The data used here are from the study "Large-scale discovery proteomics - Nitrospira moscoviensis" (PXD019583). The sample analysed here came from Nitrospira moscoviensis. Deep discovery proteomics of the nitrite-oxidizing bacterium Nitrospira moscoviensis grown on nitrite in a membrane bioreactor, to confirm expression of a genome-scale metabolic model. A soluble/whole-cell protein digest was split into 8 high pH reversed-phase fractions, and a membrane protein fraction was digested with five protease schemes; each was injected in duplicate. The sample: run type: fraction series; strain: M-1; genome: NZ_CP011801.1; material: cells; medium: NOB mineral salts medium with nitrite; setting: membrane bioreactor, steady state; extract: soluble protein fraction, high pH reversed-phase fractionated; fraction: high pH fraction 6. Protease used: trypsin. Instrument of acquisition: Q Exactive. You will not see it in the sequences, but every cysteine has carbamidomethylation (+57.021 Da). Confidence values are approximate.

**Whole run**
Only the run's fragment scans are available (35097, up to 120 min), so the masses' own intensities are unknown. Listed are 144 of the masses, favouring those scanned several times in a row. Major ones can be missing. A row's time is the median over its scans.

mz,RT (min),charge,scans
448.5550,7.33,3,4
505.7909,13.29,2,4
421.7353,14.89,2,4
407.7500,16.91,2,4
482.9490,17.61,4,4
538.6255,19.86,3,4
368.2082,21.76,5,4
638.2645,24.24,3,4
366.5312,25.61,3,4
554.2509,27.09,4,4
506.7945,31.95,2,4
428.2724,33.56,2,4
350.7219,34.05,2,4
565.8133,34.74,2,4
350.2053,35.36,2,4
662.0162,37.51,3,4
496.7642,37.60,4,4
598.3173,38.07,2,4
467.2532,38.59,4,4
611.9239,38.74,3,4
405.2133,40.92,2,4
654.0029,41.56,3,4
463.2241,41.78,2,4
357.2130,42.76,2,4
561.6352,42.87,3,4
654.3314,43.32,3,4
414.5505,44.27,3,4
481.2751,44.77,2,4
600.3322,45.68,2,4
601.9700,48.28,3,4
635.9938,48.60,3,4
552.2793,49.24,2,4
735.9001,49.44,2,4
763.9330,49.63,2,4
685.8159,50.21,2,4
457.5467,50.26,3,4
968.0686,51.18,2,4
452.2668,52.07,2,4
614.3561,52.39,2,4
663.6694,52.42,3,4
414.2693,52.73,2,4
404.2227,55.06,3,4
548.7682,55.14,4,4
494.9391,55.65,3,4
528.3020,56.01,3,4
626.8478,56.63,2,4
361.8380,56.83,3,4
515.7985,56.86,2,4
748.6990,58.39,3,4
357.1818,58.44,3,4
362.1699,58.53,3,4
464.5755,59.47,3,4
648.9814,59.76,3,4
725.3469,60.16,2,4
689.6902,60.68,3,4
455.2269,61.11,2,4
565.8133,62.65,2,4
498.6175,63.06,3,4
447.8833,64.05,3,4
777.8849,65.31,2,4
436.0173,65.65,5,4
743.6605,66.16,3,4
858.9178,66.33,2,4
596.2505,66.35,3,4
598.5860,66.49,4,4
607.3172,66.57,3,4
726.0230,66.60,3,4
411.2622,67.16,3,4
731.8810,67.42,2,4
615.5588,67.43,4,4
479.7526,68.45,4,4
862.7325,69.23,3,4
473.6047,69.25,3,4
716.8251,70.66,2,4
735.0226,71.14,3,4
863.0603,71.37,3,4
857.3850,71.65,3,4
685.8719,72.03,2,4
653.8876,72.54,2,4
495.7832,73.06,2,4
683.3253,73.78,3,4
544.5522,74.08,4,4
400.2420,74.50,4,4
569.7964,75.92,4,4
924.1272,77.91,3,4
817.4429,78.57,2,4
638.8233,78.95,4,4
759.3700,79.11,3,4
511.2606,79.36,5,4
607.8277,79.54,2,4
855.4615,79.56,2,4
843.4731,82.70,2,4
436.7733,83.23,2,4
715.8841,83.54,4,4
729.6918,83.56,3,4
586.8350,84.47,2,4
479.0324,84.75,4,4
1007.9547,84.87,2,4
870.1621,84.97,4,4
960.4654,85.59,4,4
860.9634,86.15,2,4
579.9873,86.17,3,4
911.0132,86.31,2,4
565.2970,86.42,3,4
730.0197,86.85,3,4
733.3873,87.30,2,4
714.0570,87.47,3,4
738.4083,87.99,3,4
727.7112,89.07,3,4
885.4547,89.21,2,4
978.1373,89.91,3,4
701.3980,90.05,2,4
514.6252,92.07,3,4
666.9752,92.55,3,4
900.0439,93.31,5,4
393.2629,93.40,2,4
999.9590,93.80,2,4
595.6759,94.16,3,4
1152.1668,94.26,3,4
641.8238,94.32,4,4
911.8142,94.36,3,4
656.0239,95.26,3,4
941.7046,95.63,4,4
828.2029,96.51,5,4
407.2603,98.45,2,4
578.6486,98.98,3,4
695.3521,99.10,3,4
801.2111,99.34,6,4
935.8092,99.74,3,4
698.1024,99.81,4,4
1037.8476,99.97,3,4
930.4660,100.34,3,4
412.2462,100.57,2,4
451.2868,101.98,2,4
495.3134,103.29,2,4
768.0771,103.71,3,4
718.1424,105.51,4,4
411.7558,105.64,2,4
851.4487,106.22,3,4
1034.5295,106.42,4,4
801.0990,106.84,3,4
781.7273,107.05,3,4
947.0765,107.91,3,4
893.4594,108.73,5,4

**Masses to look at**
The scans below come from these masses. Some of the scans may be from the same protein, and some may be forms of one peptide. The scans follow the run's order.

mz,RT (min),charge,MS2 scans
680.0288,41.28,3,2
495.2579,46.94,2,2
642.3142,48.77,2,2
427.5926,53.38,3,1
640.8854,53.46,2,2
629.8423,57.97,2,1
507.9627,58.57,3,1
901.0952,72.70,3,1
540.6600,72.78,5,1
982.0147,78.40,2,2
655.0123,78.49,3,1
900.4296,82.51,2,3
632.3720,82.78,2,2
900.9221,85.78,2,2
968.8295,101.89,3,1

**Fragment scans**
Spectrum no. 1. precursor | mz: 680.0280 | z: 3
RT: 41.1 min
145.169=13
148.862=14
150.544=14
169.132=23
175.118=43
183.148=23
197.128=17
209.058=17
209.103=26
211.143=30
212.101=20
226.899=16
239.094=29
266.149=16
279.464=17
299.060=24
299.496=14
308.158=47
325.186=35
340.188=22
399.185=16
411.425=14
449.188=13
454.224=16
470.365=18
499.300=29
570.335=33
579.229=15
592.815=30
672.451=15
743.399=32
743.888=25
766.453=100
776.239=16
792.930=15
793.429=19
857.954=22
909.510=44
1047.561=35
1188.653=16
Possible identities:
1) NPLEVTSIHGSHPVAPAGVR, 99%
Marked peaks: internal PV-CO (169.132); y1 (175.118); internal PL-CO (183.148); internal PV (197.128); internal PL (211.143); b2 (212.101); b3-NH3 (308.158); b3 (325.186); internal PLE (340.188); b4 (454.224); y5 (499.300); y6 (570.335); y12^2 (592.815); y15^2 (743.399); y8 (766.453); y16^2 (792.930); y16^2+i (793.429); y11 (1047.561)

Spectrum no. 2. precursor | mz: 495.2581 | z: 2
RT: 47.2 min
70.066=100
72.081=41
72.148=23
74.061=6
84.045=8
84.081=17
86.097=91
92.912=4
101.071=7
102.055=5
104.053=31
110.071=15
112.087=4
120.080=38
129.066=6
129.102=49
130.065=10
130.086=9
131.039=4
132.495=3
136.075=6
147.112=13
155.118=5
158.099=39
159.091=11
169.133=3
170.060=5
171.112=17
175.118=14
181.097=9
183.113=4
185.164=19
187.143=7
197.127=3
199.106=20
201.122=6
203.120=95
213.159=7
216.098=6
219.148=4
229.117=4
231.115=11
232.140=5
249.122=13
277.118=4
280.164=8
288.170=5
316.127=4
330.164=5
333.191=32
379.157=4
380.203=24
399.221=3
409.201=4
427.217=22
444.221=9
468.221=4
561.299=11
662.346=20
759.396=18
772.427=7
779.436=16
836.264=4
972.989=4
Possible identities:
1) MVPTVEWK, 99%
Marked peaks: Imm-P (70.066); Imm-V (72.081); Imm-T (74.061); Imm-E-H2O (84.045); Imm-K-NH3 (84.081); Imm-E (102.055); Imm-M (104.053); y1-H2O (129.102); y1-NH3 (130.086); y1 (147.112); Imm-W (159.091); internal VP-CO (169.133); internal PT-CO (171.112); internal PT-H2O (181.097); internal TV-H2O (183.113); internal VP (197.127); internal PT (199.106); internal TV (201.122); a2 (203.120); internal VE (229.117); b2 (231.115); internal EW (316.127); internal TVE (330.164); y2 (333.191); y6^2 (380.203); internal PTVE (427.217); y3-H2O (444.221); y4 (561.299); y5 (662.346); y6 (759.396)

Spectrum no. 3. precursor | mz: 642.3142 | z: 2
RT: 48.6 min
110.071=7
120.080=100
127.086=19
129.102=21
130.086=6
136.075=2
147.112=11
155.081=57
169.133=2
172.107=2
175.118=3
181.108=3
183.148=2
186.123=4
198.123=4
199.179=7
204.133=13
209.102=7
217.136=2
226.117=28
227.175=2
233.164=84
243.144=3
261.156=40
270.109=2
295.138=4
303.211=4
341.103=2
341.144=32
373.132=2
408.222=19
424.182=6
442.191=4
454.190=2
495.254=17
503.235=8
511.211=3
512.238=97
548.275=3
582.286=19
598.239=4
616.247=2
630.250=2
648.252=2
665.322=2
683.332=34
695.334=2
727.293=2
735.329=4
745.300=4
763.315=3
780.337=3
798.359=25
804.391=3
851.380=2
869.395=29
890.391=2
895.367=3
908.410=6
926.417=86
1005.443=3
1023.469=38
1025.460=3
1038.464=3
Possible identities:
1) FLPGADTSSFGGK, 99%
Marked peaks: Imm-F (120.080); internal PG-CO (127.086); y1-H2O (129.102); y1-NH3 (130.086); y1 (147.112); internal PG (155.081); y2-H2O (186.123); y2 (204.133); internal PGA (226.117); a2 (233.164); y3-H2O (243.144); b2 (261.156); internal PGAD (341.144); y4 (408.222); internal PGADT (442.191); y5 (495.254); y11-H2O^2 (503.235); y11^2 (512.238); y6 (582.286); y7-H2O (665.322); y7 (683.332); y8 (798.359); y9-H2O (851.380); y9 (869.395); y10-H2O (908.410); y10 (926.417); b10 (1023.469)

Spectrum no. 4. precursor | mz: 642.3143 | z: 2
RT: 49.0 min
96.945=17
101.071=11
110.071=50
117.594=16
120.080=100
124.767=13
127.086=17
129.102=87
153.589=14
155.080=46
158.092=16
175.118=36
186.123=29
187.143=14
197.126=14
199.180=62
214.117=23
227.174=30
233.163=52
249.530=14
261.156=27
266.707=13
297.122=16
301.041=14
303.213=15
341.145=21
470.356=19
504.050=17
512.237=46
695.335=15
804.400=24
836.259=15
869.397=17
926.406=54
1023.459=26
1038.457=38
Same precursor as scan 3 and at about the same time. The peaks in common include scan 3's b2, b10, y9, y10 and y11^2.
Possible identities:
1) FLPGADTSSFGGK, 90%
Marked peaks: Imm-F (120.080); y1-H2O (129.102); a2 (233.163); b2 (261.156); y11^2 (512.237); y9 (869.397); y10 (926.406); b10 (1023.459)

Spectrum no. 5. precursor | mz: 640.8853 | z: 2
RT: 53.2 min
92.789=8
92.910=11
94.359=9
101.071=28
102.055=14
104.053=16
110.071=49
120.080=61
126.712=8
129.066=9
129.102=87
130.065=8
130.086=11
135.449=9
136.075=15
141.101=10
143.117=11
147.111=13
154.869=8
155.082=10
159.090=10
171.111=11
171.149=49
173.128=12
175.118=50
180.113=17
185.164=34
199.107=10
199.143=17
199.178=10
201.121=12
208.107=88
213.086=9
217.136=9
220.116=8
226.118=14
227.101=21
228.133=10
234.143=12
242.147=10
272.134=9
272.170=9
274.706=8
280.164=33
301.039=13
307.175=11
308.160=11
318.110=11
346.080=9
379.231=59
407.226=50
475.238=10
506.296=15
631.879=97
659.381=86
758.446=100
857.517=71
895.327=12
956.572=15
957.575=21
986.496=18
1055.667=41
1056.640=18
Possible identities:
1) QPVVVVGTVLNR, 99%
Marked peaks: a1 (101.071); internal VV-CO (171.149); internal TV-CO (173.128); y1 (175.118); internal VV (199.143); internal TV (201.121); b2-H2O (208.107); b2 (226.118); internal LN (228.133); y2-NH3 (272.134); b3-H2O (307.175); b3-NH3 (308.160); b4-NH3 (407.226); b5-NH3 (506.296); parent-H2O^2 (631.879); y6 (659.381); y7 (758.446); y8 (857.517)

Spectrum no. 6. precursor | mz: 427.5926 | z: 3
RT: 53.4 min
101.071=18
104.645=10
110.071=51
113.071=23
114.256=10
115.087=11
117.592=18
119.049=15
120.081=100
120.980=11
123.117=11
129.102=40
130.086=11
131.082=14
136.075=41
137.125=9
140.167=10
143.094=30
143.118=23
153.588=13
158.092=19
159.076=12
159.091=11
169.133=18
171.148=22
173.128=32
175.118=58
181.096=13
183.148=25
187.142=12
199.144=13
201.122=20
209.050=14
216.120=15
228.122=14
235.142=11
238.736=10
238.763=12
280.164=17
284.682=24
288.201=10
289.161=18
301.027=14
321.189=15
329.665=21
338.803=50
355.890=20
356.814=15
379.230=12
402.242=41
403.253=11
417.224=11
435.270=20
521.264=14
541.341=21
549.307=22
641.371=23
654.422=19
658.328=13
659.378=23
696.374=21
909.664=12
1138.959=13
Possible identities:
1) QPVVVVGTVLNR, 90%
Marked peaks: a1 (101.071); y1-NH3 (158.092); y1 (175.118); y2 (289.161); y6-H2O^2 (321.189); y3 (402.242); y6-H2O (641.371); y6 (659.378)

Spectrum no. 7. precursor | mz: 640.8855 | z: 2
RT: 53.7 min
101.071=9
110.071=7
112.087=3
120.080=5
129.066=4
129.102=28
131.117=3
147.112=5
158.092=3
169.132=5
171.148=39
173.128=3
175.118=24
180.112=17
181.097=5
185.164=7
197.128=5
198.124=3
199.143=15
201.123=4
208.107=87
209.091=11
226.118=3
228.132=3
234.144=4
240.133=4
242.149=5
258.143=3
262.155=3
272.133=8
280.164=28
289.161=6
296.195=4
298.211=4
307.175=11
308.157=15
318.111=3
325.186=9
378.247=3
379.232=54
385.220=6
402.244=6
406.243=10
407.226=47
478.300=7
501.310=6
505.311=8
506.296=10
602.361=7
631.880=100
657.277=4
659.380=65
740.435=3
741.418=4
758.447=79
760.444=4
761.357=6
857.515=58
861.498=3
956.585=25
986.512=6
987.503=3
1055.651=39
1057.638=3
The same precursor as scan 5 and at about the same time. The peaks in common include scan 5's b2, y1, y6, y7 and y8.
Possible identities:
1) QPVVVVGTVLNR, 99%
Marked peaks: a1 (101.071); Imm-R-NH3 (112.087); y1-NH3 (158.092); internal PV-CO (169.132); internal VV-CO (171.148); internal TV-CO (173.128); y1 (175.118); internal PV (197.128); a2 (198.124); internal VV (199.143); internal TV (201.123); b2-H2O (208.107); b2-NH3 (209.091); b2 (226.118); internal LN (228.132); internal VGT-H2O (240.133); internal VGT (258.143); y2-NH3 (272.133); y2 (289.161); internal PVV (296.195); internal VVV (298.211); b3-H2O (307.175); b3-NH3 (308.157); b3 (325.186); y3-NH3 (385.220); y3 (402.244); b4-H2O (406.243); b4-NH3 (407.226); y4 (501.310); b5-H2O (505.311); b5-NH3 (506.296); y5 (602.361); parent-H2O^2 (631.880); y6 (659.380); y7-H2O (740.435); y7-NH3 (741.418); y7 (758.447); y8 (857.515); y9 (956.585); y10 (1055.651)

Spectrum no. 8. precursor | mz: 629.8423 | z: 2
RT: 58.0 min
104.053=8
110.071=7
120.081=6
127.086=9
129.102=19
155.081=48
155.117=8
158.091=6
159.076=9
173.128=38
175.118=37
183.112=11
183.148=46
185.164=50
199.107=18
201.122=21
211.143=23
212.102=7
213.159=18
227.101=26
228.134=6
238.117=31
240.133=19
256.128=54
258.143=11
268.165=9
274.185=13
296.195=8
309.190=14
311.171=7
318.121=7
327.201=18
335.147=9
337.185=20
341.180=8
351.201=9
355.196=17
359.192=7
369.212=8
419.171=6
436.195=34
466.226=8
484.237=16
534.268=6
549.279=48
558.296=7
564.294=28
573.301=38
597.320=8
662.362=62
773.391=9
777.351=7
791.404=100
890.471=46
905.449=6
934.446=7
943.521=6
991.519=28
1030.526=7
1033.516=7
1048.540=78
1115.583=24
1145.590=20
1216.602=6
Possible identities:
1) LPGTVEILTCR, 99%
Marked peaks: internal PG-CO (127.086); internal PG (155.081); y1-NH3 (158.091); internal GT (159.076); internal TV-CO (173.128); y1 (175.118); internal TV-H2O (183.112); a2 (183.148); internal TV (201.122); b2 (211.143); internal PGT-H2O (238.117); internal GTV-H2O (240.133); internal PGT (256.128); internal GTV (258.143); b3 (268.165); y2-NH3 (318.121); y2 (335.147); b4-H2O (351.201); internal PGTV (355.196); b4 (369.212); y3-NH3 (419.171); y3 (436.195); internal PGTVE (484.237); y4 (549.279); y10-H2O^2 (564.294); y10^2 (573.301); b6 (597.320); y5 (662.362); y6-H2O (773.391); y6 (791.404); y7 (890.471); y8 (991.519); y9-H2O (1030.526); y9 (1048.540); y10 (1145.590)

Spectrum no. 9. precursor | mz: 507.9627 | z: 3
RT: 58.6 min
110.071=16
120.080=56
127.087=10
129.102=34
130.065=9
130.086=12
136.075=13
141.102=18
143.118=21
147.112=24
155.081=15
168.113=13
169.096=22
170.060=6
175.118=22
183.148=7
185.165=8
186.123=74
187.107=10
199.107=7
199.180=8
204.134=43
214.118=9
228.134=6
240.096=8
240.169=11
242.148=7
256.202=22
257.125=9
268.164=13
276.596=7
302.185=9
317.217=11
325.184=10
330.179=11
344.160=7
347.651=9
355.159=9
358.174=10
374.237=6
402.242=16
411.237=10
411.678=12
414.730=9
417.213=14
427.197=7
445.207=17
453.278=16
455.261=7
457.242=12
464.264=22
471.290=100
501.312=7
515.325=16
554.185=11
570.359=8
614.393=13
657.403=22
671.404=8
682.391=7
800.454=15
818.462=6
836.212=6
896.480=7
Possible identities: no reliable match

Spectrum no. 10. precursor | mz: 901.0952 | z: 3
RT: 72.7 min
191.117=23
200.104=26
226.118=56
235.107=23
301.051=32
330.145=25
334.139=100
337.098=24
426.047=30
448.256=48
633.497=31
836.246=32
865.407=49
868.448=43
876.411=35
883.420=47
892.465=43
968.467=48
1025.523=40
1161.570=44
Possible identities:
1) AFDMWLEAGHYASRPPGEVHGPFK at M+2, 60%
2) none of these, 40%
Marked peaks: a2 (191.117); b3 (334.139); y4 (448.256); y16^2 (868.448); y18^2 (968.467)

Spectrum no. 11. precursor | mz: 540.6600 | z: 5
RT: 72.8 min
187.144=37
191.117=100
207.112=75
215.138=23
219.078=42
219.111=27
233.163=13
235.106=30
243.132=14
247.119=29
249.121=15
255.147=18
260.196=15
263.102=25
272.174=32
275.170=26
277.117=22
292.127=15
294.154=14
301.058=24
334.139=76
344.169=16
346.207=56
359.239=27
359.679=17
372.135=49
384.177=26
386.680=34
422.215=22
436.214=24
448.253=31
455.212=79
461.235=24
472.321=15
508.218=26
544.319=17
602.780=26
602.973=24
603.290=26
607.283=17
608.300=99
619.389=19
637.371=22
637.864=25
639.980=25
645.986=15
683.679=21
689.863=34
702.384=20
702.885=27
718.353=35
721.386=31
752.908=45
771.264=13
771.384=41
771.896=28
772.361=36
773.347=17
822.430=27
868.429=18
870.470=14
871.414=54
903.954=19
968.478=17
Possible identities:
1) AFDMWLEAGHYASRPPGEVHGPFK, 90%
Marked peaks: a2 (191.117); b2 (219.111); internal VHG (294.154); b3 (334.139); y4 (448.253); y17^3 (602.973); y18^3 (645.986); y19^3 (683.679); y13^2 (689.863); y14^2 (771.384); y16^2 (868.429); y17^2 (903.954); y18^2 (968.478)

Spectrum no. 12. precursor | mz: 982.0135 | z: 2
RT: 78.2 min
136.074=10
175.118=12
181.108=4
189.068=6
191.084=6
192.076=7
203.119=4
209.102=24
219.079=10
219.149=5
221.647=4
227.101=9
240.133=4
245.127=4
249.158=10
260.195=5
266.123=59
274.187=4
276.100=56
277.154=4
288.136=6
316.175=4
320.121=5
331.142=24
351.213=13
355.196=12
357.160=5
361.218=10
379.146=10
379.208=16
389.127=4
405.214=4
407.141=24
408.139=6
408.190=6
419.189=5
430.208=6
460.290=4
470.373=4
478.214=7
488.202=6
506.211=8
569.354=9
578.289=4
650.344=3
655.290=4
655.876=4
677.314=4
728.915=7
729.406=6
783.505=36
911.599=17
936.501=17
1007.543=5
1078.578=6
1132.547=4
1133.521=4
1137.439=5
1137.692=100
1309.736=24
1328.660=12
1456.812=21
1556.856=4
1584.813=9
Possible identities:
1) SMGMVFGDPEKPLLVSVR at M+1, 90%
Marked peaks: y1 (175.118); internal MG (189.068); a2 (191.084); b2 (219.079); internal PE (227.101); y2 (274.187); b3 (276.100); internal GMV (288.136); internal FGD (320.121); internal PEK (355.196); y3 (361.218); a4 (379.146); b4-H2O (389.127); b4 (407.141); internal VFGD (419.189); y4 (460.290); a5 (478.214); b5-H2O (488.202); b5 (506.211); y10^2 (569.354); y13^2 (728.915); y7 (783.505); y8 (911.599); y10 (1137.692); y12 (1309.736); y13 (1456.812)

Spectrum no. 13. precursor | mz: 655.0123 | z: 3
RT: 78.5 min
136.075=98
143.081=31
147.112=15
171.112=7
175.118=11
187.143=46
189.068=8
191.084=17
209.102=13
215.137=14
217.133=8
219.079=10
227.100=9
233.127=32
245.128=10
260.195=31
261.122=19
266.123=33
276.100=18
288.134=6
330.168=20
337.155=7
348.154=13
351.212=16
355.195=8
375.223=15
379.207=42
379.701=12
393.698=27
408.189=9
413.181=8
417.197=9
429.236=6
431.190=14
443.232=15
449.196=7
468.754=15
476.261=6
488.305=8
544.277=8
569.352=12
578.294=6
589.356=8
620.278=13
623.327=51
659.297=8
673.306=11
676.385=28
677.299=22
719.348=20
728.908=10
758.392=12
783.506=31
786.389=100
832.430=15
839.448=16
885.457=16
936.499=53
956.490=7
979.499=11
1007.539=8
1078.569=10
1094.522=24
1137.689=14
Possible identities:
1) AHGIPFYVAAPYSTIDLK, 99%
Marked peaks: Imm-Y (136.075); internal AA (143.081); y1 (147.112); internal GI (171.112); internal TI-CO (187.143); b2 (209.102); internal TI (215.137); internal PF-CO (217.133); internal PY-CO (233.127); internal PF (245.128); y2 (260.195); internal PY (261.122); b3 (266.123); internal PYS (348.154); a4 (351.212); y3 (375.223); b4 (379.207); b7^2 (393.698); internal PFY (408.189); internal STID (417.197); b8^2 (443.232); y8^2 (468.754); b5 (476.261); y4 (488.305); internal PFYVA (578.294); y5 (589.356); b6 (623.327); y6 (676.385); a7 (758.392); b7 (786.389); y7 (839.448); b8 (885.457); y8 (936.499); b9 (956.490); y9 (1007.539); y10 (1078.569)

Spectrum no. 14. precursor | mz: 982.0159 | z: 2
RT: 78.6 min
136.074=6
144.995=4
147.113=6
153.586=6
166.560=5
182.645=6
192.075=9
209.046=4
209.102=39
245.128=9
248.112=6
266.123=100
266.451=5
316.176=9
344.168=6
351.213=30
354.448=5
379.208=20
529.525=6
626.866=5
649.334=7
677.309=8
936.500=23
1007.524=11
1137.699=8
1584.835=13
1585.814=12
Same neutral mass as scan 13, in a different charge state and at about the same time. The peaks in common include that scan's b2, b3, b4, y1, y8 and y9.
Possible identities:
1) AHGIPFYVAAPYSTIDLK, 90%
Marked peaks: Imm-Y (136.074); y1 (147.113); b2 (209.102); internal PF (245.128); b3-H2O (248.112); b3 (266.123); a4 (351.213); b4 (379.208); internal PFYVAA (649.334); internal PYSTID (677.309); y8 (936.500); y9 (1007.524); y14 (1584.835)

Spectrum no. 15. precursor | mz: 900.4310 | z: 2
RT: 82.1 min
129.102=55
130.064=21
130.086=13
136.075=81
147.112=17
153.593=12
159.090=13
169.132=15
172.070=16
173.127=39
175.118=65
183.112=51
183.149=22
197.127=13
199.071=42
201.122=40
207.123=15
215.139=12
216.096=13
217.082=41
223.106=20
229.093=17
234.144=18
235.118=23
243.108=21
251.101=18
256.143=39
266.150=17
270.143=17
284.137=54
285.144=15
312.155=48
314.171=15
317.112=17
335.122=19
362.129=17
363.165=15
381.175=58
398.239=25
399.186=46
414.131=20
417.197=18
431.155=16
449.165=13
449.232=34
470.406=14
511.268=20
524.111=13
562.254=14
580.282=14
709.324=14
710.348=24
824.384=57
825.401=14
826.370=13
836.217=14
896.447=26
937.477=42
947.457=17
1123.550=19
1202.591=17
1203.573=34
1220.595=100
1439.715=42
Possible identities:
1) ESLSYPWLNNFSQSK, 99%
Marked peaks: y1-H2O (129.102); y1-NH3 (130.086); Imm-Y (136.075); y1 (147.112); Imm-W (159.090); b2-H2O (199.071); b2 (217.082); y2 (234.144); b3-H2O (312.155); internal FSQ (363.165); b4-H2O (399.186); b4 (417.197); y4 (449.232); b5-H2O (562.254); y6 (710.348); y7 (824.384); y8 (937.477); y9 (1123.550); y10-H2O (1202.591); y10-NH3 (1203.573); y10 (1220.595)

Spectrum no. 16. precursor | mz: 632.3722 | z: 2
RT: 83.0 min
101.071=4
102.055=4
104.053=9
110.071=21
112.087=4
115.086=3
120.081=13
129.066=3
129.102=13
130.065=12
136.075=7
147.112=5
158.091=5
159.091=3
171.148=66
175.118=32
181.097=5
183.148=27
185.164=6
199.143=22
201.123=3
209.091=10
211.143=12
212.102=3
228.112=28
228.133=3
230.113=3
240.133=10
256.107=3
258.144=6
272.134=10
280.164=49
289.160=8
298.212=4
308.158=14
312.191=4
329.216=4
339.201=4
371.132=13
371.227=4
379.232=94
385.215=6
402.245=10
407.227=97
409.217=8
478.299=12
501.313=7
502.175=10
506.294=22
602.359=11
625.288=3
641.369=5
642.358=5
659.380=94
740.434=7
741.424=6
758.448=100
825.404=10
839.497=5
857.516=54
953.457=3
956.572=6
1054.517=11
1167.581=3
Compared with scan 6, this peptide measures about 17.03 Da lighter. Shared peaks include scan 6's y1, y2, y3 and y6.
Possible identities:
1) (-17.03)-QPVVVVGTVLNR, 99%
Marked peaks: Imm-Q (101.071); Imm-R-NH3 (112.087); y1-NH3 (158.091); internal VV-CO (171.148); y1 (175.118); a2 (181.097); internal VV (199.143); internal TV (201.123); b2 (209.091); internal LN (228.133); internal VGT-H2O (240.133); internal VGT (258.144); y2-NH3 (272.134); a3 (280.164); y2 (289.160); internal VVV (298.212); b3 (308.158); internal GTVL (371.227); a4 (379.232); y3-NH3 (385.215); y3 (402.245); b4 (407.227); a5 (478.299); y4 (501.313); b5 (506.294); y5 (602.359); y6-H2O (641.369); y6-NH3 (642.358); y6 (659.380); y7-H2O (740.434); y7-NH3 (741.424); y7 (758.448); y8-H2O (839.497); y8 (857.516)

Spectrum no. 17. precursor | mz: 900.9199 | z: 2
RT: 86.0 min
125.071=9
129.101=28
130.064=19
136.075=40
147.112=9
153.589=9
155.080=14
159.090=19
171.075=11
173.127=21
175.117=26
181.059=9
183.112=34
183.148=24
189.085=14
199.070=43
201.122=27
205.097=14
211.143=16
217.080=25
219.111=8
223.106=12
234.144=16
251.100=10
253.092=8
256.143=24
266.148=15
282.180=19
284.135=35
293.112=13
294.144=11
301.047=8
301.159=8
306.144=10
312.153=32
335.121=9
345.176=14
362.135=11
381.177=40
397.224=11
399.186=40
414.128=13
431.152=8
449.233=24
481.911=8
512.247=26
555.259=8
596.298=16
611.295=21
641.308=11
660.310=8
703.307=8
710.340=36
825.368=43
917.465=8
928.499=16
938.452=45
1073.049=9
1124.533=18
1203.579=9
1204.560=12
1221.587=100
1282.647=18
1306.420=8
Relative to scan 15, this peptide measures about 0.98 Da heavier. The peaks in common include that scan's b2, y1, y2, y4 and y6. Shifted by that mass: that scan's y7 to 825.368, y8 to 938.452, y9 to 1124.533, y10 to 1221.587.
Possible identities:
1) ESLSYPWLN(+0.98)NFSQSK, 95%
Marked peaks: y1-H2O (129.101); Imm-Y (136.075); y1 (147.112); Imm-W (159.090); internal SL-CO (173.127); internal SL-H2O (183.112); a2 (189.085); b2-H2O (199.070); internal SL (201.122); b2 (217.080); internal SY-CO (223.106); y2 (234.144); internal SY (251.100); internal PW-CO (256.143); internal PW (284.135); b3-H2O (312.153); y3-NH3 (345.176); internal PWL (397.224); b4-H2O (399.186); y4 (449.233); internal PWLN(+0.98) (512.247); y5 (596.298); y10^2 (611.295); y6 (710.340); y7 (825.368); y8 (938.452); y9 (1124.533); y10-H2O (1203.579); y10-NH3 (1204.560); y10 (1221.587)

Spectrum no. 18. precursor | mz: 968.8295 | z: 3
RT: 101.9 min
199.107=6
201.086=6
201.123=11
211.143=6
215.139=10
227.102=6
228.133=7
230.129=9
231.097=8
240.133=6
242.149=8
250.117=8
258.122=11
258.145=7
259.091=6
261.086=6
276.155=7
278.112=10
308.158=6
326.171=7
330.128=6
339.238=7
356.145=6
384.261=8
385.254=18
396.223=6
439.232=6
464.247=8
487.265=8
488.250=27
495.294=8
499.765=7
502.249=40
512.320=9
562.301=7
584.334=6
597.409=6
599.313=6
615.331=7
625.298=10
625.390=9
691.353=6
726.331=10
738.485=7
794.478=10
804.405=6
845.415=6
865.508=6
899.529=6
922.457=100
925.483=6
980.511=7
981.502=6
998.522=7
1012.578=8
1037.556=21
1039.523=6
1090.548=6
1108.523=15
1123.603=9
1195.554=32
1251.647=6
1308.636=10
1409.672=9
Possible identities:
1) WAPIKGLEGVAEELTLSADPVTGEYTR at M+2, 90%
Marked peaks: internal GVA (228.133); a2 (230.129); internal VTG-H2O (240.133); b2 (258.122); internal VTG (258.145); internal AEE (330.128); internal PIK (339.238); y3 (439.232); y5 (625.298); y6 (726.331); y8 (922.457); b20^2 (1039.523); y10 (1108.523); y11 (1195.554); b12 (1251.647); y12 (1308.636); y13 (1409.672)

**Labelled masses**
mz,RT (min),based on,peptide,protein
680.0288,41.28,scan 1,NPLEVTSIHGSHPVAPAGVR,mtnA
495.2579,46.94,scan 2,MVPTVEWK,mtnA
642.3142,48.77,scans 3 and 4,FLPGADTSSFGGK,ChrR-like cupin domain-containing protein (A0A0K2GCR3)
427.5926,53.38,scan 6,QPVVVVGTVLNR,Penicillin-binding protein activator LpoB (A0A0K2GF46)
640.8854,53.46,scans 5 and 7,QPVVVVGTVLNR,Penicillin-binding protein activator LpoB (A0A0K2GF46)
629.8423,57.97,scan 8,LPGTVEILTCR,mtnA
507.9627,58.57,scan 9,unknown,-
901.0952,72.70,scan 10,AFDMWLEAGHYASRPPGEVHGPFK at M+2 (uncertain),"ChrR-like cupin domain-containing protein (A0A0K2GCR3), if the peptide is right"
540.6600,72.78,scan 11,AFDMWLEAGHYASRPPGEVHGPFK,ChrR-like cupin domain-containing protein (A0A0K2GCR3)
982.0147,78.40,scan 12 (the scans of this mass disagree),SMGMVFGDPEKPLLVSVR at M+1,ppdK
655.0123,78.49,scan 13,AHGIPFYVAAPYSTIDLK,mtnA
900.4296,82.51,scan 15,ESLSYPWLNNFSQSK,Penicillin-binding protein activator LpoB (A0A0K2GF46)
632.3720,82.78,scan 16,(-17.03)-QPVVVVGTVLNR,Penicillin-binding protein activator LpoB (A0A0K2GF46)
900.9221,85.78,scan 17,ESLSYPWLN(+0.98)NFSQSK,Penicillin-binding protein activator LpoB (A0A0K2GF46)
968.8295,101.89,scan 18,WAPIKGLEGVAEELTLSADPVTGEYTR at M+2,ChrR-like cupin domain-containing protein (A0A0K2GCR3)

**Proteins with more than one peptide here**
- Scans 1, 2, 8, 13 and 14: 4 peptides of Methylthioribose-1-phosphate isomerase (mtnA, A0A0K2GCA0). These scans cover residues 1-8, 20-30, 259-276 and 289-308 of its 342 residues.
- Scans 3, 4, 11 and 18: 3 peptides of ChrR-like cupin domain-containing protein (NITMOv2_2323, A0A0K2GCR3). These scans cover residues 20-46, 50-62 and 81-104 of its 125 residues. Scan 10 may belong here too.
- Scans 5, 6, 7, 15, 16 and 17: 2 peptides of Penicillin-binding protein activator LpoB (NITMOv2_3177, A0A0K2GF46). These scans cover residues 58-72 and 75-86 of its 203 residues.